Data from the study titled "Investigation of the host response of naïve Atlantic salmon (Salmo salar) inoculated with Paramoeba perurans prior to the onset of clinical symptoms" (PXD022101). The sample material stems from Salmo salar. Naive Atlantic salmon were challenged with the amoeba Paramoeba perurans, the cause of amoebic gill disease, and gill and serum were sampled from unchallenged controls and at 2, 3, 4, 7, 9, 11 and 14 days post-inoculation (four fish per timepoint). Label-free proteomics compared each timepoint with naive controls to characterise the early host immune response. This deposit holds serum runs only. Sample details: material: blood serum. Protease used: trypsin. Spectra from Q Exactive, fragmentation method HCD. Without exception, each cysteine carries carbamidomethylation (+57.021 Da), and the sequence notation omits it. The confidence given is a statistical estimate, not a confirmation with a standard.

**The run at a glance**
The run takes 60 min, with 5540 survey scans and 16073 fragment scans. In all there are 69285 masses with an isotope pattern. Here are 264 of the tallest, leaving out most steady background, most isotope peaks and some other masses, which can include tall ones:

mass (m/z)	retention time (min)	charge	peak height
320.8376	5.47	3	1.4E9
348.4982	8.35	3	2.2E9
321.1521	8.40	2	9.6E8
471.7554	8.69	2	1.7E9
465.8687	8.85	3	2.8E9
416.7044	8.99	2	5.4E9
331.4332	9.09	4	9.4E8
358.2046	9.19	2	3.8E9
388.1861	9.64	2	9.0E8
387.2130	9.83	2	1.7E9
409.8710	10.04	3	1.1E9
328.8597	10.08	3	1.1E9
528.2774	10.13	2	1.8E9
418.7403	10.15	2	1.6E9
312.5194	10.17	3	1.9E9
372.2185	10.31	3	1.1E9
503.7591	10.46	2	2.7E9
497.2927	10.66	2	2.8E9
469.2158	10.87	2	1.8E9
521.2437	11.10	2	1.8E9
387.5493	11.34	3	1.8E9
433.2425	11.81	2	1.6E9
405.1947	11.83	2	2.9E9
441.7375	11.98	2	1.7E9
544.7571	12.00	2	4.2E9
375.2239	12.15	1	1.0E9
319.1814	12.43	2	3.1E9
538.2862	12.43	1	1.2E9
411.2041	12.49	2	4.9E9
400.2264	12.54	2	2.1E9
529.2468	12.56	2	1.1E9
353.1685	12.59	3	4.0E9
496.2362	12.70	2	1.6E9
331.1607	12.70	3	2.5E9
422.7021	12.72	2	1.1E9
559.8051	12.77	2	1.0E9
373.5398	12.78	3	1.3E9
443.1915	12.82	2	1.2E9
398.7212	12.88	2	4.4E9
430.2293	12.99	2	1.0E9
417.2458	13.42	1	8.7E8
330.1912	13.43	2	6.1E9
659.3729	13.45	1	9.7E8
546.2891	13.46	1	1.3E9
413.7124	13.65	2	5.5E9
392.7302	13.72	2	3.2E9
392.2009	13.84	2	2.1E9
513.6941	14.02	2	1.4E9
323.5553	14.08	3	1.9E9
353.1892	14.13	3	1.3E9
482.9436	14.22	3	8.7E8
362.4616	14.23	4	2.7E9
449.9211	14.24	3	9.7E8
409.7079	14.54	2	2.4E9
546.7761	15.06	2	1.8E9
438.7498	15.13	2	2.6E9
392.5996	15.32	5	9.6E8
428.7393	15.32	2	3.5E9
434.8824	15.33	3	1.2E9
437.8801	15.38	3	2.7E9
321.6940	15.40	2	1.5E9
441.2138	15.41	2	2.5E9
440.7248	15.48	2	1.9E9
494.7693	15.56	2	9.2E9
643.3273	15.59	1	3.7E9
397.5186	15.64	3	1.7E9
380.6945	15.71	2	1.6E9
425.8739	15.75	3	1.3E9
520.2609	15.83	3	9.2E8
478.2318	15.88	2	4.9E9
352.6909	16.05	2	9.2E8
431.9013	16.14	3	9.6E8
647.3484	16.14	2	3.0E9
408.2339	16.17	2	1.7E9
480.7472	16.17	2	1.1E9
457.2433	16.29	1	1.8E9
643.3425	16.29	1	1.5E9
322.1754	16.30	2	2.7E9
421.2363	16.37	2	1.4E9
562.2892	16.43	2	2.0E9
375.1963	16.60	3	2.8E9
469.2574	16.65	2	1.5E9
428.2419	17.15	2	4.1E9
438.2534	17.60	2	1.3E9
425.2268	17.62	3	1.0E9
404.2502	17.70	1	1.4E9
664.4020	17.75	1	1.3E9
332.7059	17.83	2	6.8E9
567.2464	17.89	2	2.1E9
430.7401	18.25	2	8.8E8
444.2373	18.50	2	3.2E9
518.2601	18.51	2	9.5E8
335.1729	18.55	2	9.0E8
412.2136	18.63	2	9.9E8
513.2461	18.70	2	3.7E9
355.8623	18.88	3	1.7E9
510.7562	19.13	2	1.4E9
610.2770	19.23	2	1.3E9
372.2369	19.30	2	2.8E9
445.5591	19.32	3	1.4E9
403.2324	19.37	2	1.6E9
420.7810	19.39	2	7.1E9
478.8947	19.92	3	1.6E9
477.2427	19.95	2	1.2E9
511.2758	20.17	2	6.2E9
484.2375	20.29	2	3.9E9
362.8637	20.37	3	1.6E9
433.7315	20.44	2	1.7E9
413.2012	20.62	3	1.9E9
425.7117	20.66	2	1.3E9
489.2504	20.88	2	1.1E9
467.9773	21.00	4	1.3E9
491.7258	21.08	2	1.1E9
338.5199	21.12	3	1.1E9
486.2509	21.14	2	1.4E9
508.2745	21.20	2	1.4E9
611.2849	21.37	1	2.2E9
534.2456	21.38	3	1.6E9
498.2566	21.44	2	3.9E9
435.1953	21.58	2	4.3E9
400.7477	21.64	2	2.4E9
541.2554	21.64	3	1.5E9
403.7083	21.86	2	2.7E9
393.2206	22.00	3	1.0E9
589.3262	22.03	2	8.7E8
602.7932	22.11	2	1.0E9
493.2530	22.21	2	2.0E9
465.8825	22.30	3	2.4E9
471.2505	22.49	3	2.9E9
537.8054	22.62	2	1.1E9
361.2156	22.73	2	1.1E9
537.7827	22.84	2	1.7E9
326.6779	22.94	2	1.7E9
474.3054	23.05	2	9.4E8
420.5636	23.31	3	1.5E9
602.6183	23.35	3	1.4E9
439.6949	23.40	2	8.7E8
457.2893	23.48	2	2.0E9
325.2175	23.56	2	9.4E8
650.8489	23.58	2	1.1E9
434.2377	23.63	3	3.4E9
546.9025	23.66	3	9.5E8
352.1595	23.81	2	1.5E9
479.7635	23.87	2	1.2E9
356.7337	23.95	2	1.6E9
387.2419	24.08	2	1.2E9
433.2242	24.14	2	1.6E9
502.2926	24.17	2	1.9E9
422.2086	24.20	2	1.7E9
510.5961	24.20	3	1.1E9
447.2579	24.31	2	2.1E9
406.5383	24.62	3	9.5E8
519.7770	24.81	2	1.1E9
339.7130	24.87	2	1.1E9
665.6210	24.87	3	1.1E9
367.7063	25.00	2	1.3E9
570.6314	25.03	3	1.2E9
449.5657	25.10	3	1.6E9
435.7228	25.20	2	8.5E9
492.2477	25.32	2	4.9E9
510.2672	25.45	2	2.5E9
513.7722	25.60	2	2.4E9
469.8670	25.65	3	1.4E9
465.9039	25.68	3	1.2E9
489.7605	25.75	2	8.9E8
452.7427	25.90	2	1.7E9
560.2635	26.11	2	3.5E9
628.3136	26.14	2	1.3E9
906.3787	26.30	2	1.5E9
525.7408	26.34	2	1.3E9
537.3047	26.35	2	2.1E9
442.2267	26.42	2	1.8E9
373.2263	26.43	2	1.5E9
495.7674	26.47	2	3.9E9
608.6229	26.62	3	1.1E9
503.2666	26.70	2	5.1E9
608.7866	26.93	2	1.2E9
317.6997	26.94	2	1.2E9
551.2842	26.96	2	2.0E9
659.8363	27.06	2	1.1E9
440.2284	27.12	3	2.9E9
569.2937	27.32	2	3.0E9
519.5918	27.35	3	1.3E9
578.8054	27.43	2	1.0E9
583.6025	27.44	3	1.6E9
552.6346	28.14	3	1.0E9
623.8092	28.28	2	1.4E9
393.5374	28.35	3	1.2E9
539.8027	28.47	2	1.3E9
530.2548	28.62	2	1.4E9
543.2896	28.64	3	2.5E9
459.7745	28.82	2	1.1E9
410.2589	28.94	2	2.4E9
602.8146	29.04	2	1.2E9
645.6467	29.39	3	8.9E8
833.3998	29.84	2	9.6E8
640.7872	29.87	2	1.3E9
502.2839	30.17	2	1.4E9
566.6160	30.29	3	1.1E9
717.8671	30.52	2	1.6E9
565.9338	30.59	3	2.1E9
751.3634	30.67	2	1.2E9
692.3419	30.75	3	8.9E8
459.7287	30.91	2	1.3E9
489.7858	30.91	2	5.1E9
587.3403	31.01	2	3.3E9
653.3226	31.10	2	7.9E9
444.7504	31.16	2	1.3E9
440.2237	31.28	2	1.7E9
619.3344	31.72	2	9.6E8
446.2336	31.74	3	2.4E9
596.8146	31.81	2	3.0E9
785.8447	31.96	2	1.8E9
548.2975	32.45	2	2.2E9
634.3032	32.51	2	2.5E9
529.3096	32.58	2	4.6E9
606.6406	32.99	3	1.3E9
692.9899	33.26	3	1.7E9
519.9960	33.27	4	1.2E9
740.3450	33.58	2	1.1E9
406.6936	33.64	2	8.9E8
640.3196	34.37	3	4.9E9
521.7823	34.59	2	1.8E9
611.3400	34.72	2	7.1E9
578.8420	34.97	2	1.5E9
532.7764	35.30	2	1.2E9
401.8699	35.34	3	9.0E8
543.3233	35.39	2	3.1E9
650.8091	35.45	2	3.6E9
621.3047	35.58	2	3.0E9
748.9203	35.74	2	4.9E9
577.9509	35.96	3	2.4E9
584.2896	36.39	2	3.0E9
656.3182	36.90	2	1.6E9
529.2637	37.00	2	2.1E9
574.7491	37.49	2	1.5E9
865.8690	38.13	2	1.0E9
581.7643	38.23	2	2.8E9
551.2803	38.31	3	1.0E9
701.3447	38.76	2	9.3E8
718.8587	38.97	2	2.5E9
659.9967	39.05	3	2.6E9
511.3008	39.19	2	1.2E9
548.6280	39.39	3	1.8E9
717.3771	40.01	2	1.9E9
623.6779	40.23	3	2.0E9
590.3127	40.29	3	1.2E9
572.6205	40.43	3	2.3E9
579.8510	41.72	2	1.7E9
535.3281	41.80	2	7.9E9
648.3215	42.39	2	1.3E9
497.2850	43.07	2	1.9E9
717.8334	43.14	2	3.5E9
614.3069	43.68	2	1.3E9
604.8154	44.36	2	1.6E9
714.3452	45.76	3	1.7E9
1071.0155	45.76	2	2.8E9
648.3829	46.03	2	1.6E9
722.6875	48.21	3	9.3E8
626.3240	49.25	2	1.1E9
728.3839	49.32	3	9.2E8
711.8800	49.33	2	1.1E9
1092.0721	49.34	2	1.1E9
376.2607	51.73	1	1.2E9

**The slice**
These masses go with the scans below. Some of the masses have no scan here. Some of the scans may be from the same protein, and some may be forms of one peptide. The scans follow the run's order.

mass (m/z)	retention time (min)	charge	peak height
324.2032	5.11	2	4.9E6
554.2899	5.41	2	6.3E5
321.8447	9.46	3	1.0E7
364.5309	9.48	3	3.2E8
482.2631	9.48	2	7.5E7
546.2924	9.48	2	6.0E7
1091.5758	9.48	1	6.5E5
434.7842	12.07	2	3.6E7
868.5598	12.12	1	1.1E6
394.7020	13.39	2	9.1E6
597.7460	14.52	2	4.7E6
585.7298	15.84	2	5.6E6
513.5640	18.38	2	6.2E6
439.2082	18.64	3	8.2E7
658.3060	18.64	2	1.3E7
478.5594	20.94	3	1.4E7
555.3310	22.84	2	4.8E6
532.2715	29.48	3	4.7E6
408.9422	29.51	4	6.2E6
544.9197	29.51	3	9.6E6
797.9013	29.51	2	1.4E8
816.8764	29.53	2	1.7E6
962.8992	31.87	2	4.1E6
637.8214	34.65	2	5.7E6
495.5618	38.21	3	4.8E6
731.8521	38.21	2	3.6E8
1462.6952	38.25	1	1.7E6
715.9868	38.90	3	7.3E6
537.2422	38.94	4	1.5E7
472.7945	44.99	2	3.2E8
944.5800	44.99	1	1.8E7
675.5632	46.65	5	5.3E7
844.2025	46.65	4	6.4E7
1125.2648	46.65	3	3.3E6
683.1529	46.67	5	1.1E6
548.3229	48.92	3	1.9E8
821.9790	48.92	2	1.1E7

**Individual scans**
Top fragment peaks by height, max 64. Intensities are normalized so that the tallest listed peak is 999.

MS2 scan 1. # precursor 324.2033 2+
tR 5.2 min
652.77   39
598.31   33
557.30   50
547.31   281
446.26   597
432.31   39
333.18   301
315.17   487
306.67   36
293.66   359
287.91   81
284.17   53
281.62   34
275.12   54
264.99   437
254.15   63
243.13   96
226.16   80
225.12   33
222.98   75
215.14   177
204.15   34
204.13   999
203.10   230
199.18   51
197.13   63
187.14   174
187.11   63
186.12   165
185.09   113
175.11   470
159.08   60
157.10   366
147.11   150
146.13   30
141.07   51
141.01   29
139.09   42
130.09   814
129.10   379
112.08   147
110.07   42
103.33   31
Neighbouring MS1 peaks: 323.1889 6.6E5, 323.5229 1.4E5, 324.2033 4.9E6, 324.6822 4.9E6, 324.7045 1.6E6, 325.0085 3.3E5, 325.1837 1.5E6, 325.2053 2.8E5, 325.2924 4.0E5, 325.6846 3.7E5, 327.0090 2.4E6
What each peak is: no ion series assigned
Peptide call: no peptide assigned

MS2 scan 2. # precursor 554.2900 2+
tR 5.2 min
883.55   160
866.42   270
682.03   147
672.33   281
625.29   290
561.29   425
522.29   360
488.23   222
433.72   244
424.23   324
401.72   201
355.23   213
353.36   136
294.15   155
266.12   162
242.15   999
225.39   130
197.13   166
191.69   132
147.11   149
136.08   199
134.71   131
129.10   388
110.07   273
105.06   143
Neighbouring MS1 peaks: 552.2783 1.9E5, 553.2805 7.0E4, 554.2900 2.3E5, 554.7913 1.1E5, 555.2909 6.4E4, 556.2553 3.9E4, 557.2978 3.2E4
What each peak is: 147.11 y1 +K, 294.15 y2 +M(+15.99), 488.23 y4 +GH, 625.29 y5 +H, 866.42 y7 +LQ, 433.72 y7(2+), 242.15 b3 +GAI, 355.23 b4 +L, 129.10 y1-H2O, 424.23 y4-CH4SO, 561.29 y5-CH4SO, 401.72 y7-CH4SO(2+), 522.29 prec-CH4SO(2+), 266.12 int. QH, 110.07 imm. H
Peptide call: GAILQHGHM(+15.99)K (prob. 99%)
Protein: Alpha-2-macroglobulin isoform X2 (LOC106612536, A0ABM3FAW6)

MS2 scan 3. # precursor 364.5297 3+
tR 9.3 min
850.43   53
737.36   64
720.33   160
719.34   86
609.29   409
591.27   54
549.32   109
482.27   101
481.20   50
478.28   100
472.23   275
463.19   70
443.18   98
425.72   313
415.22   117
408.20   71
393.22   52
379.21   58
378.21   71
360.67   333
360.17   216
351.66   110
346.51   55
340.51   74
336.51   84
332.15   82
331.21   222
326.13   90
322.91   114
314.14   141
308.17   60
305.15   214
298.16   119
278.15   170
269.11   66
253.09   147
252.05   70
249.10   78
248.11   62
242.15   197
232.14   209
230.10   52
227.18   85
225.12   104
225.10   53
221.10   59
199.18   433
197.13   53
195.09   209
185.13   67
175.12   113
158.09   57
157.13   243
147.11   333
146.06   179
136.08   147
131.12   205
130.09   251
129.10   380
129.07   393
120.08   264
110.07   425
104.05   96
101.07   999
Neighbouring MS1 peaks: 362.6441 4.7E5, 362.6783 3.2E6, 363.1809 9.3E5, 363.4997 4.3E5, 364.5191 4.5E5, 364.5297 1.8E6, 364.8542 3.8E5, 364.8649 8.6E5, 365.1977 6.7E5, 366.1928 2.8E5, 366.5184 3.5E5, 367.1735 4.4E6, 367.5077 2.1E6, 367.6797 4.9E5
Relative to scan 2, the neutral mass is about 16.00 Da lighter. The peaks in common include that scan's b3 and y1. Moved by the same mass, divided by the ion's charge: scan 2's y2 to 278.15, y4 to 472.23, y5 to 609.29, y7 to 850.43, y7(2+) to 425.72.
What each peak is: 147.11 y1 +K, 278.15 y2 +M, 472.23 y4 +GH, 609.29 y5 +H, 305.15 y5(2+), 737.36 y6 +Q, 850.43 y7 +L, 425.72 y7(2+), 482.27 y8(2+) +I, 129.07 b2 +GA, 242.15 b3 +I, 129.10 y1-H2O, 130.09 y1-NH3, 720.33 y6-NH3, 360.67 y6-NH3(2+), 101.07 a2, 157.13 int. AI-CO, 185.13 int. AI, 195.09 int. HG, 199.18 int. IL-CO, 227.18 int. IL, 269.11 int. HM, 326.13 int. GHM, 332.15 int. HGH, 379.21 int. LQH, 463.19 int. HGHM, 104.05 imm. M, 110.07 imm. H
Peptide call: GAILQHGHMK (prob. 99%)
Protein: Alpha-2-macroglobulin isoform X2 (LOC106612536, A0ABM3FAW6)

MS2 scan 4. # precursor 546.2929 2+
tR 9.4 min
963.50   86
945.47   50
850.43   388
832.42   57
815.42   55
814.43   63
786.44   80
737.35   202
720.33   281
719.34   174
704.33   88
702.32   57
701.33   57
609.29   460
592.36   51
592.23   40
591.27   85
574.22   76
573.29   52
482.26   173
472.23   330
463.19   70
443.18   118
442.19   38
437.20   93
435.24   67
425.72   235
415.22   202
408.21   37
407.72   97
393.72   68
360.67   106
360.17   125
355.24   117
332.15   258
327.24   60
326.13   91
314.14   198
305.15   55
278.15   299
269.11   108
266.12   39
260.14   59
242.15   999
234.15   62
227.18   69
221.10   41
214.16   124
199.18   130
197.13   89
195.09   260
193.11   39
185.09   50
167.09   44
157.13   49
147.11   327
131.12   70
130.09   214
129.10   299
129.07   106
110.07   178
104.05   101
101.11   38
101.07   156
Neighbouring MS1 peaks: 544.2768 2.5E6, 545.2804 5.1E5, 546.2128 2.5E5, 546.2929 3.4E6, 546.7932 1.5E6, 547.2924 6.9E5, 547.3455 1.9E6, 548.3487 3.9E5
The same neutral mass as scan 3, at another charge and at about the same time. The peaks in common include scan 3's y2, y4, y5, y5(2+), y6, y7, y7(2+) and y8(2+).
What each peak is: 147.11 y1 +K, 278.15 y2 +M, 415.22 y3 +H, 472.23 y4 +G, 609.29 y5 +H, 305.15 y5(2+), 737.35 y6 +Q, 850.43 y7 +L, 425.72 y7(2+), 482.26 y8(2+) +I, 129.07 b2 +GA, 242.15 b3 +I, 355.24 b4 +L, 814.43 b8, 407.72 b8(2+), 945.47 b9 +M, 129.10 y1-H2O, 130.09 y1-NH3, 260.14 y2-H2O, 720.33 y6-NH3, 360.67 y6-NH3(2+), 101.07 a2, 214.16 a3, 327.24 a4, 786.44 a8, 167.09 int. HG-CO, 195.09 int. HG, 199.18 int. IL-CO, 227.18 int. IL, 266.12 int. QH, 269.11 int. HM, 326.13 int. GHM, 332.15 int. HGH, 463.19 int. HGHM, 101.11 imm. K, 104.05 imm. M, 110.07 imm. H
Peptide call: GAILQHGHMK (prob. 99%)
Protein: Alpha-2-macroglobulin isoform X2 (LOC106612536, A0ABM3FAW6)

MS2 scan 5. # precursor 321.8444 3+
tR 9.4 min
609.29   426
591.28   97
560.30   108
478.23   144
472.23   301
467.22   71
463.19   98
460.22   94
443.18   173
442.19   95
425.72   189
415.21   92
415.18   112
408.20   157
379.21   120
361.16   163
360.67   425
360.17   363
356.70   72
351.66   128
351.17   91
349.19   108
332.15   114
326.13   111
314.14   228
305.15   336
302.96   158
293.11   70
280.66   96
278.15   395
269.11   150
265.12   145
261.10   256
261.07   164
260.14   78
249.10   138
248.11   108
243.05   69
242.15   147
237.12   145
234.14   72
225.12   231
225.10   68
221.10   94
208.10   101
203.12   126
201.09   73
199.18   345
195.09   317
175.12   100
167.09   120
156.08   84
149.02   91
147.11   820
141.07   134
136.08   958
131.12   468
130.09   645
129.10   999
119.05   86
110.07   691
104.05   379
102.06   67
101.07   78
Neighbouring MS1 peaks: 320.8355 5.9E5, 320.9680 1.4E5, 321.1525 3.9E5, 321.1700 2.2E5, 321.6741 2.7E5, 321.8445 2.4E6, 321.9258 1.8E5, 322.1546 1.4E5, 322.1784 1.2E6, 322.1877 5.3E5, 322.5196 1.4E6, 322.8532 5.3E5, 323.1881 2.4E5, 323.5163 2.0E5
Relative to scan 3, this peptide measures about 128.06 Da lighter. The two peak together, so the shorter may have broken off the longer in the ion source. The peaks in common include scan 3's y1, y2, y4, y5, y5(2+) and y7(2+).
What each peak is: 147.11 y1 +K, 278.15 y2 +M, 415.21 y3 +H, 472.23 y4 +G, 609.29 y5 +H, 305.15 y5(2+), 425.72 y7(2+) +LQ, 129.10 y1-H2O, 130.09 y1-NH3, 260.14 y2-H2O, 360.67 y6-NH3(2+), 199.18 a2, 326.13 int. GHM, 332.15 int. HGH, 379.21 int. LQH, 463.19 int. HGHM, 101.07 imm. Q, 104.05 imm. M, 110.07 imm. H
Peptide call: ILQHGHMK (prob. 98%)
Protein: Alpha-2-macroglobulin isoform X2 (LOC106612536, A0ABM3FAW6)

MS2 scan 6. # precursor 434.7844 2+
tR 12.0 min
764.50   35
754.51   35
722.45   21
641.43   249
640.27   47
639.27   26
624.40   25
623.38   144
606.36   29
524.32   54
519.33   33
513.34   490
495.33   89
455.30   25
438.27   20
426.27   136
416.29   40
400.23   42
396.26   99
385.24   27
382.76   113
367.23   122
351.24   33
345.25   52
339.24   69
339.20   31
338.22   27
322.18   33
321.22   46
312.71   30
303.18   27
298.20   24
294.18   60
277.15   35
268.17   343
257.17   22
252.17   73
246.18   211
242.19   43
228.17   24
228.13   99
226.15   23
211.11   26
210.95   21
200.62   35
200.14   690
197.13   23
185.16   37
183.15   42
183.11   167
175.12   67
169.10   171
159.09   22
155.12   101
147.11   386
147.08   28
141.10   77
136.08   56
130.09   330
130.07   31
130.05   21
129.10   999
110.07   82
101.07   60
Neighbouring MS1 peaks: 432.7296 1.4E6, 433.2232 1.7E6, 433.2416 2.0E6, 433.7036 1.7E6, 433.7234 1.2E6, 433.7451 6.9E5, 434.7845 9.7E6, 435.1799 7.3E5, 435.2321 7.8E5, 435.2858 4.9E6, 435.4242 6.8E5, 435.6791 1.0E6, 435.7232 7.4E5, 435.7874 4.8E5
What each peak is: 147.11 y1 +K, 246.18 y2 +V, 345.25 y3 +V, 416.29 y4 +A, 513.34 y5 +P, 257.17 y5(2+), 641.43 y6 +K, 321.22 y6(2+), 754.51 y7 +L, 228.13 b2 +NL, 524.32 b5 +KPA, 623.38 b6 +V, 722.45 b7 +V, 129.10 y1-H2O, 130.09 y1-NH3, 228.17 y2-H2O, 312.71 y6-NH3(2+), 211.11 b2-NH3, 338.22 b3-H2O, 339.20 b3-NH3, 606.36 b6-NH3, 200.14 a2, 426.27 prec-NH3(2+), 141.10 int. PA-CO, 169.10 int. PA, 226.15 int. KP, 242.19 int. LK, 268.17 int. PAV, 339.24 int. LKP, 367.23 int. PAVV, 396.26 int. KPAV
Peptide call: NLKPAVVK (prob. 99%)
Protein: Alpha-2-macroglobulin isoform X2 (LOC106612536, A0ABM3FAW6)

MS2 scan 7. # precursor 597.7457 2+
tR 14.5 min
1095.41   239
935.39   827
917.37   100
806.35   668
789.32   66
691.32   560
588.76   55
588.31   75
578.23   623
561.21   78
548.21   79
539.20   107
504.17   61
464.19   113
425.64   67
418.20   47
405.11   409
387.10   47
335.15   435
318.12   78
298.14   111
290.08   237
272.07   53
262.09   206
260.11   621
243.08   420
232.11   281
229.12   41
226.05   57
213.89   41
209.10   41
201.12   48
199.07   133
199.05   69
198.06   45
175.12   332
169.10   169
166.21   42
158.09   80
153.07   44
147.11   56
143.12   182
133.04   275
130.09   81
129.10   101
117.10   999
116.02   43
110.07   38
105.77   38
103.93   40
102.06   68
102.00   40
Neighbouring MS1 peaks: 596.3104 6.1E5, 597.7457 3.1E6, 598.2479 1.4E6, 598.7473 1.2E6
What each peak is: 175.12 y1 +R, 335.15 y2 +C, 464.19 y3 +E, 578.23 y4 +N, 691.32 y5 +I, 806.35 y6 +D, 935.39 y7 +E, 1095.41 y8 +C, 548.21 y8(2+), 260.11 b2 +VC, 504.17 b4 +ED, 158.09 y1-NH3, 318.12 y2-NH3, 561.21 y4-NH3, 789.32 y6-NH3, 917.37 y7-H2O, 539.20 y8-H2O(2+), 232.11 a2, 201.12 int. DI-CO, 229.12 int. DI, 262.09 int. CE-CO, 272.07 int. CE-H2O, 290.08 int. CE, 387.10 int. CED-H2O, 405.11 int. CED, 102.06 imm. E, 133.04 imm. C(cam)
Peptide call: VCEDINECR (prob. 99%)
Protein: Fibulin-1 (FBLN1, B5X3N0)

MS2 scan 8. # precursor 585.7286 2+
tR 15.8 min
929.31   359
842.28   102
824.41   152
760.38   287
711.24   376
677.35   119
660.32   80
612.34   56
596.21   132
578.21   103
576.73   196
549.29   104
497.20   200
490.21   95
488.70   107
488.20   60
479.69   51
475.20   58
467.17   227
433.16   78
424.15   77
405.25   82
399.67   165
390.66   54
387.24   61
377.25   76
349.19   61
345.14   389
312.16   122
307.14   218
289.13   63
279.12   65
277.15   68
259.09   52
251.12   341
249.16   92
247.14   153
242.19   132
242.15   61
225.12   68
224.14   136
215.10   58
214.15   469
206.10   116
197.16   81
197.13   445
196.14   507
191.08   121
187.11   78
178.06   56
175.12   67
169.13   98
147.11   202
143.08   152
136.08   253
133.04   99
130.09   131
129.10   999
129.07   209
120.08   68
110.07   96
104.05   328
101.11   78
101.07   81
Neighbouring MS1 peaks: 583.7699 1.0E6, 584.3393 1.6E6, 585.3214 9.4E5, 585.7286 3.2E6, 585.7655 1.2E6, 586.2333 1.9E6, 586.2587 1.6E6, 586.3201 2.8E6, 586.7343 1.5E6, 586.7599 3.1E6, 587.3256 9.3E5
What each peak is: 147.11 y1 +K, 307.14 y2 +C, 467.17 y3 +C, 596.21 y4 +E, 711.24 y5 +D, 842.28 y6 +M, 929.31 y7 +S, 242.15 b2 +QI, 129.10 y1-H2O, 130.09 y1-NH3, 289.13 y2-H2O, 578.21 y4-H2O, 224.14 b2-H2O, 225.12 b2-NH3, 312.16 b3-NH3, 101.07 a1, 214.15 a2, 576.73 prec-H2O(2+), 101.11 imm. K, 104.05 imm. M, 133.04 imm. C(cam)
Peptide call: QISMDECCK (prob. 90%)
Protein: Fibulin-1 (FBLN1, B5X3N0)

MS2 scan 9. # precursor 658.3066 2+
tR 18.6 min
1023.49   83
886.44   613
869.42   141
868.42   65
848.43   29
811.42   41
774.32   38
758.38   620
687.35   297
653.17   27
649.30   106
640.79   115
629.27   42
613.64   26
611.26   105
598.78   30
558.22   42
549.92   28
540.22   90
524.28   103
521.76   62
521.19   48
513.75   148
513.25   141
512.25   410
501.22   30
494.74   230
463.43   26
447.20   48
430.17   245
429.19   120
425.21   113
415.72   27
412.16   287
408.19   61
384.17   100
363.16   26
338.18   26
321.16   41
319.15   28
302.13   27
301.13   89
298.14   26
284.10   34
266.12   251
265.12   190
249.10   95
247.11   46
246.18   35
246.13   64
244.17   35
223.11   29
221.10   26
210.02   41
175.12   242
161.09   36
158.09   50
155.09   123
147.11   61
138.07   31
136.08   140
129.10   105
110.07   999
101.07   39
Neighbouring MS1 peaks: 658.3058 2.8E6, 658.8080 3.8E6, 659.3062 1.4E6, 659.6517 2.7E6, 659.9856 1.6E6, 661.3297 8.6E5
What each peak is: 175.12 y1 +R, 338.18 y2 +Y, 425.21 y3 +S, 524.28 y4 +V, 687.35 y5 +Y, 758.38 y6 +A, 886.44 y7 +Q, 1023.49 y8 +H, 512.25 y8(2+), 430.17 b3 +EYH, 558.22 b4 +Q, 629.27 b5 +A, 158.09 y1-NH3, 321.16 y2-NH3, 408.19 y3-NH3, 868.42 y7-H2O, 869.42 y7-NH3, 412.16 b3-H2O, 540.22 b4-H2O, 611.26 b5-H2O, 774.32 b6-H2O, 265.12 a2, 649.30 prec-H2O(2+), 266.12 int. HQ, 301.13 int. YH, 363.16 int. QAY, 429.19 int. YHQ, 101.07 imm. Q, 110.07 imm. H, 136.08 imm. Y
Peptide call: EYHQAYVSYR (prob. 99%)
Protein: Alpha-2-macroglobulin isoform X2 (LOC106612536, A0ABM3FAW6)

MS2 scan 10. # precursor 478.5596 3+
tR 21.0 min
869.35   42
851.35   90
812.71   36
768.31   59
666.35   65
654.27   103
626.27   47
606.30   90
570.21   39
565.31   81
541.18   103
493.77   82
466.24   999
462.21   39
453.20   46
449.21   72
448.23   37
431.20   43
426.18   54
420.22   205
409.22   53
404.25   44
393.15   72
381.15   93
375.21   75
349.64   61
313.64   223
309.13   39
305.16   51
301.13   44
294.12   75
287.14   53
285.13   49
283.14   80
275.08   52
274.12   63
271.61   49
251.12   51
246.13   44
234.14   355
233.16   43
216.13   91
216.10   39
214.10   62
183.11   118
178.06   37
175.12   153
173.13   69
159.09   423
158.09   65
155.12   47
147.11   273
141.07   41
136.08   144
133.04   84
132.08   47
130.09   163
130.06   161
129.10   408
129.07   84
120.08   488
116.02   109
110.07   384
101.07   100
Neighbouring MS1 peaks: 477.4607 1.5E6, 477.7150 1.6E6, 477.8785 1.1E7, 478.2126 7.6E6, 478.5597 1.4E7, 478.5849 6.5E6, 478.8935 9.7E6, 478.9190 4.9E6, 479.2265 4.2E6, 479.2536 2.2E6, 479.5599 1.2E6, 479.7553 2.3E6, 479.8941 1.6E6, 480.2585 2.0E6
What each peak is: 175.12 y1 +R, 409.22 y3 +SF, 466.24 y4 +G, 565.31 y5 +V, 666.35 y6 +T, 381.15 b4, 541.18 b5 +C, 654.27 b6 +I, 768.31 b7 +N, 869.35 b8 +T, 158.09 y1-NH3, 305.16 y2-NH3, 448.23 y4-H2O, 449.21 y4-NH3, 851.35 b8-H2O, 426.18 b8-H2O(2+), 216.10 a3, 626.27 a6, 110.07 imm. H, 120.08 imm. F, 133.04 imm. C(cam)
Peptide call: GGEHCINTVGSFR (prob. 99%)
Protein: Fibulin-1 (FBLN1, B5X3N0)
Probably co-isolated: NGHTCQQWWSK (3+), giving 147.11 y1, 234.14 y2, 309.13 b3, 420.22 y3, 570.21 b5, 606.30 y4

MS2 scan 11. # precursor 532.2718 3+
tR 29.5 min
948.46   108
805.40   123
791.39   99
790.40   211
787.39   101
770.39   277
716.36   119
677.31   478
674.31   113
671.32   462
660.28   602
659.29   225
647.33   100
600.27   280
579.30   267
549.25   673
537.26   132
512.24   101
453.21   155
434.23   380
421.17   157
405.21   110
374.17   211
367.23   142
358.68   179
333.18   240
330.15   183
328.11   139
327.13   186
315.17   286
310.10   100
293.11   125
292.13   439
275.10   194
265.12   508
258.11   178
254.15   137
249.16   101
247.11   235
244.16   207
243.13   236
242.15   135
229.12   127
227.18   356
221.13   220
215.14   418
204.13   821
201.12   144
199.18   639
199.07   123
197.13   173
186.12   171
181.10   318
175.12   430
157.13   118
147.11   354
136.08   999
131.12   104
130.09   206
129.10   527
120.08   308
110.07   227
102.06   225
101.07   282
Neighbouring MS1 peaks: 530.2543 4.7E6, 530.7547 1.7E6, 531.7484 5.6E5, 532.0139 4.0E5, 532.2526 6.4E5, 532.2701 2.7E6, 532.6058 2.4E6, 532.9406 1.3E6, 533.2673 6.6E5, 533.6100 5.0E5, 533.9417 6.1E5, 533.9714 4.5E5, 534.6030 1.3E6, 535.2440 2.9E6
What each peak is: 147.11 y1 +K, 204.13 y2 +G, 333.18 y3 +E, 434.23 y4 +T, 549.25 y5 +D, 677.31 y6 +Q, 790.40 y7 +L, 948.46 y9 +SA, 227.18 b2 +LL, 647.33 b5 +YQE, 805.40 b7 +SA, 129.10 y1-H2O, 130.09 y1-NH3, 186.12 y2-H2O, 315.17 y3-H2O, 659.29 y6-H2O, 660.28 y6-NH3, 330.15 y6-H2O(2+), 716.36 b6-H2O, 787.39 b7-H2O, 199.18 a2, 242.15 int. LQ, 258.11 int. QE, 292.13 int. YQ, 405.21 int. LYQ, 421.17 int. YQE, 101.07 imm. Q, 102.06 imm. E, 136.08 imm. Y
Peptide call: LLYQESALQDTEGK (prob. 99%)
Protein: Alpha-2-macroglobulin isoform X2 (LOC106612536, A0ABM3FAW6)
Probably co-isolated: EYVAFYDR (2+), giving 175.12 y1, 293.11 b2, 453.21 y3, 600.27 y4, 671.32 y5, 770.39 y6

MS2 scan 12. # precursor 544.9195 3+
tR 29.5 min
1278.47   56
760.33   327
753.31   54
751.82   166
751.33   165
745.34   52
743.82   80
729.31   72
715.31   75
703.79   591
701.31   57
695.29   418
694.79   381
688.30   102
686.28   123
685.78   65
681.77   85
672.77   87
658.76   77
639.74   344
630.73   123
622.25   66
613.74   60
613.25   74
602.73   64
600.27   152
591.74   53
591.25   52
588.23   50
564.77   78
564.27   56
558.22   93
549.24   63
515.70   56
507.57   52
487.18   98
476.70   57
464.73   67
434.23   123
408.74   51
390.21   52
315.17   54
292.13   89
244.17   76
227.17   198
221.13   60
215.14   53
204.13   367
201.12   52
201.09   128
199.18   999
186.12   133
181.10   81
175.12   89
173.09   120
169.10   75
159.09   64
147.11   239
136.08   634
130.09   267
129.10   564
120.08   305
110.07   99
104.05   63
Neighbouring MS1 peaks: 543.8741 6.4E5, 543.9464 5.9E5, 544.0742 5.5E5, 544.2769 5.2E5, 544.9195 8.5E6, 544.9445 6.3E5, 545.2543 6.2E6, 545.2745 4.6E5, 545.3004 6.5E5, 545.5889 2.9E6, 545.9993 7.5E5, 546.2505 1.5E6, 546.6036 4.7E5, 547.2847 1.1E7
Relative to scan 11, this peptide measures about 37.94 Da heavier. Recurring here: that scan's b2, y1, y2 and y4.
What each peak is: 147.11 y1 +K, 204.13 y2 +G, 434.23 y4 +TE, 558.22 y10(2+), 622.25 y11(2+) +Q, 703.79 y12(2+) +Y, 760.33 y13(2+) +L, 227.17 b2 +LL, 129.10 y1-H2O, 130.09 y1-NH3, 186.12 y2-H2O, 315.17 y3-H2O, 613.25 y11-H2O(2+), 613.74 y11-NH3(2+), 694.79 y12-H2O(2+), 695.29 y12-NH3(2+), 751.33 y13-H2O(2+), 751.82 y13-NH3(2+), 199.18 a2, 292.13 int. YQ, 136.08 imm. Y
Peptide call: LLYQESALQDTEGK and a calcium ion in place of two protons (+37.947 Da), position not fixed by the fragments (prob. 90%)
Protein: Alpha-2-macroglobulin isoform X2 (LOC106612536, A0ABM3FAW6)

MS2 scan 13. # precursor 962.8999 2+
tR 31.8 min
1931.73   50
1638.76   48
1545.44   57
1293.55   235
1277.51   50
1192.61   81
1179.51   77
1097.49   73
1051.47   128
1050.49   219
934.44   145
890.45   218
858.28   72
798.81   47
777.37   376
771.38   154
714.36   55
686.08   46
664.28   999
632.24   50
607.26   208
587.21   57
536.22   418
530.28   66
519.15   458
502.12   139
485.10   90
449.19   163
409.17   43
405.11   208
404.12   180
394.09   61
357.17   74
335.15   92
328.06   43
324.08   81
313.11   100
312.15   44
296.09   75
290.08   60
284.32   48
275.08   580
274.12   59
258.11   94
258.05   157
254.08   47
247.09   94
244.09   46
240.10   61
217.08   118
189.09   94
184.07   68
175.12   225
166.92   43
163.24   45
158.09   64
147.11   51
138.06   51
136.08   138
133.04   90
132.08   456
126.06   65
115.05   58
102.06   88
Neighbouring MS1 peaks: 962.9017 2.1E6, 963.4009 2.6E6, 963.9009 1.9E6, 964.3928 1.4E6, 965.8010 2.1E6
What each peak is: 175.12 y1 +R, 335.15 y2 +C, 449.19 y3 +N, 536.22 y4 +S, 607.26 y5 +A, 664.28 y6 +G, 777.37 y7 +L, 890.45 y8 +L, 1050.49 y9 +C, 275.08 b2 +NC, 404.12 b3 +E, 519.15 b4 +D, 632.24 b5 +I, 158.09 y1-NH3, 258.05 b2-NH3, 502.12 b4-NH3, 247.09 a2, 244.09 int. NE, 274.12 int. CL, 290.08 int. CE, 357.17 int. INE, 405.11 int. CED, 102.06 imm. E, 133.04 imm. C(cam)
Peptide call: NCEDINECLLGASNCR (prob. 99%)
Protein: Fibulin-1 (FBLN1, B5X3N0)

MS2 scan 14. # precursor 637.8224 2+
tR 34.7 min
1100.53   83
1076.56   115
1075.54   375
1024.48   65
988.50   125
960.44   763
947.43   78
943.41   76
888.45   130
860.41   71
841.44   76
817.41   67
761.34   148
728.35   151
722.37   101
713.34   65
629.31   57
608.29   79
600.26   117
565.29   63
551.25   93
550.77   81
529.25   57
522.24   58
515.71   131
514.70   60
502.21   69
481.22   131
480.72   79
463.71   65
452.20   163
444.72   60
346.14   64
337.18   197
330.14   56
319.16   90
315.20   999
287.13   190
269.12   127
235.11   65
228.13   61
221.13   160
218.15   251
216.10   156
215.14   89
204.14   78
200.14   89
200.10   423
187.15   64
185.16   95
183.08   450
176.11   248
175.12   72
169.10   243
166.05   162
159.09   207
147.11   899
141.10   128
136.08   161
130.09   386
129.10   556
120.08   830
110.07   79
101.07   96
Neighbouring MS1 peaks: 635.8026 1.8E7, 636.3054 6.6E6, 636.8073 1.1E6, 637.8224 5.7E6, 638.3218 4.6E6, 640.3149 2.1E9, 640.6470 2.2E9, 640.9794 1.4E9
What each peak is: 147.11 y1 +K, 218.15 y2 +A, 315.20 y3 +P, 565.29 y5 +ID(+21.98), 728.35 y6 +Y, 841.44 y7 +I, 988.50 y8 +F, 1075.54 y9 +S, 200.10 b2 +AQ, 287.13 b3 +S, 960.44 b8, 129.10 y1-H2O, 130.09 y1-NH3, 200.14 y2-H2O, 183.08 b2-NH3, 269.12 b3-H2O, 943.41 b8-NH3, 629.31 prec-NH3(2+), 141.10 int. PA-CO, 169.10 int. PA, 216.10 int. QS, 235.11 int. SF, 101.07 imm. Q, 120.08 imm. F, 136.08 imm. Y
Peptide call: AQSFIYIDPAK with a sodium ion in place of a proton (+21.982 Da); the site is not settled (prob. 90%)
Protein: Alpha-2-macroglobulin isoform X2 (LOC106612536, A0ABM3FAW6)

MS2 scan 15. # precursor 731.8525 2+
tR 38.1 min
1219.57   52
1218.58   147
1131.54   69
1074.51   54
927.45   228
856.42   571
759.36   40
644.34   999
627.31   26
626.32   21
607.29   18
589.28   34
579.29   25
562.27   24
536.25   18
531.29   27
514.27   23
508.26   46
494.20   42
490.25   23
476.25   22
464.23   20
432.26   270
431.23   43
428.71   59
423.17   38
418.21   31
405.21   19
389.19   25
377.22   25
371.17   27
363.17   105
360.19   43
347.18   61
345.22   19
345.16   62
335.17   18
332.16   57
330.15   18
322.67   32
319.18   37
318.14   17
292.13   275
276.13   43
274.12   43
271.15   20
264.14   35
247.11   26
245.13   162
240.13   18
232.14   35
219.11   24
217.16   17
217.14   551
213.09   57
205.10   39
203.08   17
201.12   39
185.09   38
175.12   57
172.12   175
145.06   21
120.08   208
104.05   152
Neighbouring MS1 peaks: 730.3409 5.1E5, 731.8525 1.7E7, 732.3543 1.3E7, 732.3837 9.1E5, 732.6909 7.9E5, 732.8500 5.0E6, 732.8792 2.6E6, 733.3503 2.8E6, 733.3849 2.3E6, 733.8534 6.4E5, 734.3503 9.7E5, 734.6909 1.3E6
What each peak is: 175.12 y1 +R, 232.14 y2 +G, 345.22 y3 +L, 432.26 y4 +S, 644.34 y6 +PD, 759.36 y7 +D, 856.42 y8 +P, 428.71 y8(2+), 927.45 y9 +A, 464.23 y9(2+), 1074.51 y10 +F, 1131.54 y11 +G, 1218.58 y12 +S, 245.13 b2 +ML, 332.16 b3 +S, 389.19 b4 +G, 536.25 b5 +F, 607.29 b6 +A, 626.32 y6-H2O, 627.31 y6-NH3, 371.17 b4-H2O, 589.28 b6-H2O, 217.14 a2, 508.26 a5, 579.29 a6, 145.06 int. SG, 185.09 int. PD-CO, 201.12 int. LS, 205.10 int. GF, 213.09 int. PD, 219.11 int. FA, 274.12 int. SGF-H2O, 276.13 int. GFA, 292.13 int. SGF, 363.17 int. SGFA, 405.21 int. LSGF, 104.05 imm. M, 120.08 imm. F
Peptide call: MLSGFAPDPDSLGR (prob. 99%)
Protein: Alpha-2-macroglobulin isoform X2 (LOC106612536, A0ABM3FAW6)

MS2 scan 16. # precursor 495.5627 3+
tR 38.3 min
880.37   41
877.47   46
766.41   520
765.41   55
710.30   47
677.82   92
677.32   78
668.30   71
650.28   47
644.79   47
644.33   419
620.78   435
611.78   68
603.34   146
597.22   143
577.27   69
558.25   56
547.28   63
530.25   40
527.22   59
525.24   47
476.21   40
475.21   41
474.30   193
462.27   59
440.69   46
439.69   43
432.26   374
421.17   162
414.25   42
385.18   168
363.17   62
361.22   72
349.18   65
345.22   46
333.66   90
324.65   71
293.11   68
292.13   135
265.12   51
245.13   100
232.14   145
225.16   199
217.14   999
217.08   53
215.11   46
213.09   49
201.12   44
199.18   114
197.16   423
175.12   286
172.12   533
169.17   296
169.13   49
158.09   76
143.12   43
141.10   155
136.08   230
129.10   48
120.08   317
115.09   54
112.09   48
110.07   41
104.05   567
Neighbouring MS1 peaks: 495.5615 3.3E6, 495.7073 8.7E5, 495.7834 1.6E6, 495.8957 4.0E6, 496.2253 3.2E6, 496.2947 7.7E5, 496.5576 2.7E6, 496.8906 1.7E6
Against scan 15, this peptide measures about 21.98 Da heavier. Shared peaks include scan 15's b2, y1, y2, y3, y4 and y6. Moved by the same mass, divided by the ion's charge: scan 15's y9(2+) to 475.21.
What each peak is: 175.12 y1 +R, 232.14 y2 +G, 345.22 y3 +L, 432.26 y4 +S, 547.28 y5 +D, 644.33 y6 +P, 475.21 y9(2+) +APD(+21.98), 577.27 y11(2+) +GF, 385.18 y11(3+), 620.78 y12(2+) +S, 677.32 y13(2+) +L, 245.13 b2 +ML, 158.09 y1-NH3, 215.11 y2-NH3, 414.25 y4-H2O, 530.25 y5-NH3, 611.78 y12-H2O(2+), 217.14 a2, 201.12 int. LS, 213.09 int. PD, 292.13 int. SGF, 363.17 int. SGFA, 104.05 imm. M, 112.09 imm. R-NH3, 120.08 imm. F, 677.82 y13(2+) 13C
Peptide call: MLSGFAPDPDSLGR with a sodium ion in place of a proton (+21.982 Da); the site is not settled (prob. 90%)
Protein: Alpha-2-macroglobulin isoform X2 (LOC106612536, A0ABM3FAW6)

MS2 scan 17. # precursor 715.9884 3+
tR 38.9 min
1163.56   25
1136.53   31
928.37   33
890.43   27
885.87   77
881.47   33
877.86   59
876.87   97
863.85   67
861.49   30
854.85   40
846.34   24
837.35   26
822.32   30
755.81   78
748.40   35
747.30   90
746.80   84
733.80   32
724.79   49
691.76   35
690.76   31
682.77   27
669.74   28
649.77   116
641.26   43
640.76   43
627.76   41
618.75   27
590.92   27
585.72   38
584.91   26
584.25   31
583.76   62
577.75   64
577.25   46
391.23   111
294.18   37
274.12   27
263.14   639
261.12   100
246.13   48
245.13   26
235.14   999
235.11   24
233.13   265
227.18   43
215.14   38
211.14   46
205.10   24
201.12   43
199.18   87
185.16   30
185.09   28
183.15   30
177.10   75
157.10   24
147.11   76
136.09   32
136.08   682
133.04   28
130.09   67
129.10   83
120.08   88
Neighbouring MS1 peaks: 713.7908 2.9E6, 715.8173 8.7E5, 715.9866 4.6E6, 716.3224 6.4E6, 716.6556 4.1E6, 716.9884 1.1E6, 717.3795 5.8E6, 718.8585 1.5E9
What each peak is: 147.11 y1 +K, 294.18 y2 +F, 391.23 y3 +P, 890.43 y7, 649.77 y11(2+), 755.81 y13(2+) +PD, 837.35 y14(2+) +Y, 885.87 y15(2+) +P, 590.92 y15(3+), 263.14 b2 +YV, 129.10 y1-H2O, 130.09 y1-NH3, 640.76 y11-H2O(2+), 641.26 y11-NH3(2+), 746.80 y13-H2O(2+), 747.30 y13-NH3(2+), 876.87 y15-H2O(2+), 245.13 b2-H2O, 235.14 a2, 183.15 int. IP-CO, 211.14 int. IP, 233.13 int. PY-CO, 261.12 int. PY, 120.08 imm. F, 136.08 imm. Y
Peptide call: YVIPYPDGPTDQQNEPFK with a potassium ion in place of a proton (+37.956 Da); the site is not settled (prob. 90%)
Protein: Alpha-2-macroglobulin isoform X2 (LOC106612536, A0ABM3FAW6)

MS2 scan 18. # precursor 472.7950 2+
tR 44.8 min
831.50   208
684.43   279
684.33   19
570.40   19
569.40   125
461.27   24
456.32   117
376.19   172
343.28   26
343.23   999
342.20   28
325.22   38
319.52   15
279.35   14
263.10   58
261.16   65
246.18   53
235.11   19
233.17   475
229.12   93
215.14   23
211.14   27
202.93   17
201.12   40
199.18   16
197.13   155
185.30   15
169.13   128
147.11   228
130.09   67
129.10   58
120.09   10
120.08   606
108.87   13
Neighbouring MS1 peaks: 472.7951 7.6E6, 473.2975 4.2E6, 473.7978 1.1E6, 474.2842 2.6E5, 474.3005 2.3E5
What each peak is: 147.11 y1 +K, 246.18 y2 +V, 343.23 y3 +P, 456.32 y4 +L, 569.40 y5 +L, 684.43 y6 +D, 831.50 y7 +F, 261.16 b2 +IF, 376.19 b3 +D, 129.10 y1-H2O, 130.09 y1-NH3, 325.22 y3-H2O, 233.17 a2, 169.13 int. PV-CO, 197.13 int. PV, 201.12 int. DL-CO, 211.14 int. LP, 229.12 int. DL, 235.11 int. FD-CO, 263.10 int. FD, 342.20 int. DLL, 120.08 imm. F
Peptide call: IFDLLPVK (prob. 99%)
Protein: Alpha-2-macroglobulin isoform X2 (LOC106612536, A0ABM3FAW6)

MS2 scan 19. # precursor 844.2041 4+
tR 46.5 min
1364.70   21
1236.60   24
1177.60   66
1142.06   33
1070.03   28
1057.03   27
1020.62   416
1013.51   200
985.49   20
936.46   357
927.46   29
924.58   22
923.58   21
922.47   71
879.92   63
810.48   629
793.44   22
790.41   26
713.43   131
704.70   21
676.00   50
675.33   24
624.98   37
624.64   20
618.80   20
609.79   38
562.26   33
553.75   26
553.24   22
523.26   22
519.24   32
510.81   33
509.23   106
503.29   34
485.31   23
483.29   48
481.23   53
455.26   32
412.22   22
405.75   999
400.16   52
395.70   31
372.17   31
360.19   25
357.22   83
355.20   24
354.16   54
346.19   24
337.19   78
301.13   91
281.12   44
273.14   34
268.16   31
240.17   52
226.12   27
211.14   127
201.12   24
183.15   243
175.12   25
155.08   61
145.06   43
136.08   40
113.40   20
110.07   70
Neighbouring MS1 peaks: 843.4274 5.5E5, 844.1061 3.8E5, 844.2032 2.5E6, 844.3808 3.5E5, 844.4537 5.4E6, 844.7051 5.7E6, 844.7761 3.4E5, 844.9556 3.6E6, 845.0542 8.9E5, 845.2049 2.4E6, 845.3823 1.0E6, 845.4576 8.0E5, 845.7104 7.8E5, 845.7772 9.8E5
What each peak is: 175.12 y1 +R, 503.29 y4 +QTV, 713.43 y6 +PI, 357.22 y6(2+), 810.48 y7 +P, 405.75 y7(2+), 923.58 y8 +L, 1020.62 y9 +P, 510.81 y9(2+), 301.13 b2 +HY, 372.17 b3 +A, 509.23 b4 +H, 360.19 b6(2+) +PI, 790.41 b7 +A, 395.70 b7(2+), 562.26 b10(2+) +MDS, 1236.60 b11 +L, 618.80 b11(2+), 675.33 b12(2+) +L, 879.92 b17(2+), 936.46 b18(2+) +L, 624.64 b18(3+), 1013.51 b20(2+) +PG, 676.00 b20(3+), 1070.03 b21(2+) +I, 1142.06 b23(2+) +SG, 1177.60 b24(2+) +A, 793.44 y7-NH3, 354.16 b3-H2O, 553.24 b10-H2O(2+), 609.79 b11-H2O(2+), 927.46 b18-H2O(2+), 273.14 a2, 481.23 a4, 145.06 int. SG, 155.08 int. PG, 183.15 int. PI-CO, 201.12 int. SL, 211.14 int. PI, 226.12 int. GAP, 268.16 int. GLP, 355.20 int. PGIS, 412.22 int. PGISG, 110.07 imm. H, 136.08 imm. Y, 553.75 b10-H2O(2+) 13C, 624.98 b18(3+) 13C
Peptide call: HYAHPIAMDSLLTGHGGLPGISGAPLPPIQTVR (prob. 99%)
Protein: Alpha-2-macroglobulin isoform X2 (LOC106612536, A0ABM3FAW6)

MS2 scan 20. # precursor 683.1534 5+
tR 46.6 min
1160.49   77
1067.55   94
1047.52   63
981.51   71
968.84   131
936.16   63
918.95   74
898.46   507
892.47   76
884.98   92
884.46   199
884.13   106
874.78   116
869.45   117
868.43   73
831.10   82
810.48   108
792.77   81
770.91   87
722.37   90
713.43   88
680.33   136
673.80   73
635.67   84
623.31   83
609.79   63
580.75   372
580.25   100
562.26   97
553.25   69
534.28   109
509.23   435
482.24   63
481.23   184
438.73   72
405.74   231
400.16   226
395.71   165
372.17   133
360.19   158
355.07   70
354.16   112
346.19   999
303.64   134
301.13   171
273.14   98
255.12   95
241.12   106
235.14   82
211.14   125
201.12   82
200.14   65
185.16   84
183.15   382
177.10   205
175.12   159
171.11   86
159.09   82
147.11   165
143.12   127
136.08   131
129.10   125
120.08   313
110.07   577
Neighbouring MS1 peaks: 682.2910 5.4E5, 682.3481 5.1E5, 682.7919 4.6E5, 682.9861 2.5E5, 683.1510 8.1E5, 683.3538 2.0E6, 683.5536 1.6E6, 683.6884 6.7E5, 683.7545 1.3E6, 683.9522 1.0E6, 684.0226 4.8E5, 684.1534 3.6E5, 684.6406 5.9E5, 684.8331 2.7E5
What each peak is: no ion series assigned
Peptide call: no confident match

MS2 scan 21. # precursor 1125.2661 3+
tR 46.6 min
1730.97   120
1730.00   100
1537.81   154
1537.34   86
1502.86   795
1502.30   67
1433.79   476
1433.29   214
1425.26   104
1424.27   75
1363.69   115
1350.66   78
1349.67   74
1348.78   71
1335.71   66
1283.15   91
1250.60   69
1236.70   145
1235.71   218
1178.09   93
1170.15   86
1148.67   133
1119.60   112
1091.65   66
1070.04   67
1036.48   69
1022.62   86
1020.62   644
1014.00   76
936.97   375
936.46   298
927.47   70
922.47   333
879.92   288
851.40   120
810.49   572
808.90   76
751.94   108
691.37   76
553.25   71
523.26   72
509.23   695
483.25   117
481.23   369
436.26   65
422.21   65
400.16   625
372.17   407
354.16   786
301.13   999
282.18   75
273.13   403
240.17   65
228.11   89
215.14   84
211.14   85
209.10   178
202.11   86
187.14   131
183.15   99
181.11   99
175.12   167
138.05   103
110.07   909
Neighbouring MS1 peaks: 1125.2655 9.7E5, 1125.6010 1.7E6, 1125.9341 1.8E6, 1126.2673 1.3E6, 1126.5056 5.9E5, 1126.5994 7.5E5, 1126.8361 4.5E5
Same neutral mass as scan 19, in a different charge state and at about the same time. Recurring here: that scan's b3, b4, b17(2+), b18(2+), b21(2+), y1, y7 and y9.
What each peak is: 175.12 y1 +R, 810.49 y7, 1020.62 y9 +PL, 1091.65 y10 +A, 1148.67 y11 +G, 1235.71 y12 +S, 1348.78 y13 +I, 1502.86 y15 +PG, 751.94 y15(2+), 1730.00 y18 +GGL, 1433.29 y29(2+), 1537.34 y31(2+) +AH, 301.13 b2 +HY, 372.17 b3 +A, 509.23 b4 +H, 1036.48 b9, 1349.67 b12 +SLL, 851.40 b16(2+), 879.92 b17(2+) +G, 936.46 b18(2+) +L, 1070.04 b21(2+) +PGI, 1424.27 y29-H2O(2+), 354.16 b3-H2O, 553.25 b10-H2O(2+), 927.47 b18-H2O(2+), 273.13 a2, 481.23 a4, 1119.60 prec-NH3(3+), 181.11 int. AH-CO, 183.15 int. PI-CO, 187.14 int. LT-CO, 209.10 int. AH, 211.14 int. PI, 215.14 int. LT, 282.18 int. PIA, 436.26 int. PPIQ, 483.25 int. PGISGA, 110.07 imm. H, 936.97 b18(2+) 13C, 1350.66 b12 13C, 1433.79 y29(2+) 13C
Peptide call: HYAHPIAMDSLLTGHGGLPGISGAPLPPIQTVR (prob. 99%)
Protein: Alpha-2-macroglobulin isoform X2 (LOC106612536, A0ABM3FAW6)

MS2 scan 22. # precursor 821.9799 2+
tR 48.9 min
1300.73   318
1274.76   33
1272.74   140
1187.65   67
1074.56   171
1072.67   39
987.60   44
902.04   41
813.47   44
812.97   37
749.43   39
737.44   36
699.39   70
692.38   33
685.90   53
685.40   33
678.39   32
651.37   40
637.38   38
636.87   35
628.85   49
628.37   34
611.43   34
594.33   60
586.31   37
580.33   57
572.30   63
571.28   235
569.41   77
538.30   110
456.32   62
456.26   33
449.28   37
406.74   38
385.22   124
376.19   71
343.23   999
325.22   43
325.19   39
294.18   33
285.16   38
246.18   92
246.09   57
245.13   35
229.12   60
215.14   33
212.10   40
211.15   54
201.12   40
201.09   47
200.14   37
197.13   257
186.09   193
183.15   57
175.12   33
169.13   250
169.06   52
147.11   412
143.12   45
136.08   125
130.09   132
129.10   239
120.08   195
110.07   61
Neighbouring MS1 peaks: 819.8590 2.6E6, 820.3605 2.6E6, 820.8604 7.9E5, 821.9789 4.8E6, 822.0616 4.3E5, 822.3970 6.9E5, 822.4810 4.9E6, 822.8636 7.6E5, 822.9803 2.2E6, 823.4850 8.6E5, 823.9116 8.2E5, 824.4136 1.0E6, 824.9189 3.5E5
Relative to scan 18, the neutral mass is about 698.37 Da heavier. Shared peaks include that scan's y1, y2, y3, y4 and y5. Shifted by that mass: that scan's b3 to 1074.56 (b9 here).
What each peak is: 147.11 y1 +K, 246.18 y2 +V, 343.23 y3 +P, 456.32 y4 +L, 569.41 y5 +L, 1072.67 y9, 385.22 b3 +RLD, 456.26 b4 +A, 571.28 b5 +D, 699.39 b6 +K, 406.74 b7(2+) +I, 1074.56 b9 +FD, 1187.65 b10 +L, 594.33 b10(2+), 1300.73 b11 +L, 129.10 y1-H2O, 130.09 y1-NH3, 325.22 y3-H2O, 678.39 y12-H2O(2+), 1272.74 a11, 812.97 prec-H2O(2+), 813.47 prec-NH3(2+), 169.13 int. PV-CO, 183.15 int. LP-CO, 197.13 int. PV, 201.12 int. LD-CO, 211.15 int. LP, 229.12 int. LD, 376.19 int. IFD, 120.08 imm. F
Peptide call: RLDADKIFDLLPVK (prob. 99%)
Protein: Alpha-2-macroglobulin isoform X2 (LOC106612536, A0ABM3FAW6)

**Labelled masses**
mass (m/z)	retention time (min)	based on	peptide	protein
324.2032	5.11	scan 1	unknown	-
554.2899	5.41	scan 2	GAILQHGHM(+15.99)K	Alpha-2-macroglobulin isoform X2 (A0ABM3FAW6)
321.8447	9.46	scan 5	ILQHGHMK	Alpha-2-macroglobulin isoform X2 (A0ABM3FAW6)
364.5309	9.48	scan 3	GAILQHGHMK	Alpha-2-macroglobulin isoform X2 (A0ABM3FAW6)
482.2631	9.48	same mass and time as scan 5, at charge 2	ILQHGHMK	Alpha-2-macroglobulin isoform X2 (A0ABM3FAW6)
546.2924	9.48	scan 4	GAILQHGHMK	Alpha-2-macroglobulin isoform X2 (A0ABM3FAW6)
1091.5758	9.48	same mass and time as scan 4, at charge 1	GAILQHGHMK	Alpha-2-macroglobulin isoform X2 (A0ABM3FAW6)
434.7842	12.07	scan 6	NLKPAVVK	Alpha-2-macroglobulin isoform X2 (A0ABM3FAW6)
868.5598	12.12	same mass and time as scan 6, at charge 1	NLKPAVVK	Alpha-2-macroglobulin isoform X2 (A0ABM3FAW6)
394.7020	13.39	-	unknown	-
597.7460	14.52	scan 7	VCEDINECR	FBLN1
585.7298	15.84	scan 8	QISMDECCK	FBLN1
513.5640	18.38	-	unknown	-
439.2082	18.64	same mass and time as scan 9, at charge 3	EYHQAYVSYR	Alpha-2-macroglobulin isoform X2 (A0ABM3FAW6)
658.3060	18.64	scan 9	EYHQAYVSYR	Alpha-2-macroglobulin isoform X2 (A0ABM3FAW6)
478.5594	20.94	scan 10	GGEHCINTVGSFR	FBLN1
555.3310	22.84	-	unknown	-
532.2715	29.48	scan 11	LLYQESALQDTEGK	Alpha-2-macroglobulin isoform X2 (A0ABM3FAW6)
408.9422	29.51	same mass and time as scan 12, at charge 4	LLYQESALQDTEGK + a calcium ion in place of two protons (+37.947 Da) (site open)	Alpha-2-macroglobulin isoform X2 (A0ABM3FAW6)
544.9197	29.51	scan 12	LLYQESALQDTEGK, carrying a calcium ion in place of two protons (+37.947 Da) at an undetermined site	Alpha-2-macroglobulin isoform X2 (A0ABM3FAW6)
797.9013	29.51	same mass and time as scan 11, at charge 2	LLYQESALQDTEGK	Alpha-2-macroglobulin isoform X2 (A0ABM3FAW6)
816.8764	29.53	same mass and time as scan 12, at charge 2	LLYQESALQDTEGK + a calcium ion in place of two protons (+37.947 Da) (site open)	Alpha-2-macroglobulin isoform X2 (A0ABM3FAW6)
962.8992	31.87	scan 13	NCEDINECLLGASNCR	FBLN1
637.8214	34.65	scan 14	AQSFIYIDPAK + a sodium ion in place of a proton (+21.982 Da) (site open)	Alpha-2-macroglobulin isoform X2 (A0ABM3FAW6)
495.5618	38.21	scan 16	MLSGFAPDPDSLGR with a sodium ion in place of a proton (+21.982 Da); the site is not settled	Alpha-2-macroglobulin isoform X2 (A0ABM3FAW6)
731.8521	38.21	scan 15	MLSGFAPDPDSLGR	Alpha-2-macroglobulin isoform X2 (A0ABM3FAW6)
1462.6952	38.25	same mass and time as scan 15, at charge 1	MLSGFAPDPDSLGR	Alpha-2-macroglobulin isoform X2 (A0ABM3FAW6)
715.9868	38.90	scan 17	YVIPYPDGPTDQQNEPFK, carrying a potassium ion in place of a proton (+37.956 Da) at an undetermined site	Alpha-2-macroglobulin isoform X2 (A0ABM3FAW6)
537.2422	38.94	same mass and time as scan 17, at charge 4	YVIPYPDGPTDQQNEPFK plus a potassium ion in place of a proton (+37.956 Da), site not determined	Alpha-2-macroglobulin isoform X2 (A0ABM3FAW6)
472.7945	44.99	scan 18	IFDLLPVK	Alpha-2-macroglobulin isoform X2 (A0ABM3FAW6)
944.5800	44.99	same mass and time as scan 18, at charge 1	IFDLLPVK	Alpha-2-macroglobulin isoform X2 (A0ABM3FAW6)
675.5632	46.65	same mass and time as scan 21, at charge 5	HYAHPIAMDSLLTGHGGLPGISGAPLPPIQTVR	Alpha-2-macroglobulin isoform X2 (A0ABM3FAW6)
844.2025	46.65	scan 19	HYAHPIAMDSLLTGHGGLPGISGAPLPPIQTVR	Alpha-2-macroglobulin isoform X2 (A0ABM3FAW6)
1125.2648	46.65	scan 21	HYAHPIAMDSLLTGHGGLPGISGAPLPPIQTVR	Alpha-2-macroglobulin isoform X2 (A0ABM3FAW6)
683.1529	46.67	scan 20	unknown	-
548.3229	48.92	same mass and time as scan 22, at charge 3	RLDADKIFDLLPVK	Alpha-2-macroglobulin isoform X2 (A0ABM3FAW6)
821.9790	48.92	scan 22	RLDADKIFDLLPVK	Alpha-2-macroglobulin isoform X2 (A0ABM3FAW6)

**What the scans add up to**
- Scans 2, 3, 4, 5, 6, 9, 11, 12, 14, 15, 16, 17, 18, 19, 21 and 22: 11 peptides of Alpha-2-macroglobulin isoform X2 (LOC106612536, A0ABM3FAW6). These scans cover residues 517-526, 628-641, 664-681, 708-750, 1065-1075, 1293-1306, 1379-1392 and 1436-1443 of its 1463 residues.
- Scans 7, 8, 10 and 13: 4 peptides of Fibulin-1 (FBLN1, B5X3N0). These scans cover residues 22-30, 201-229 and 383-391 of its 693 residues.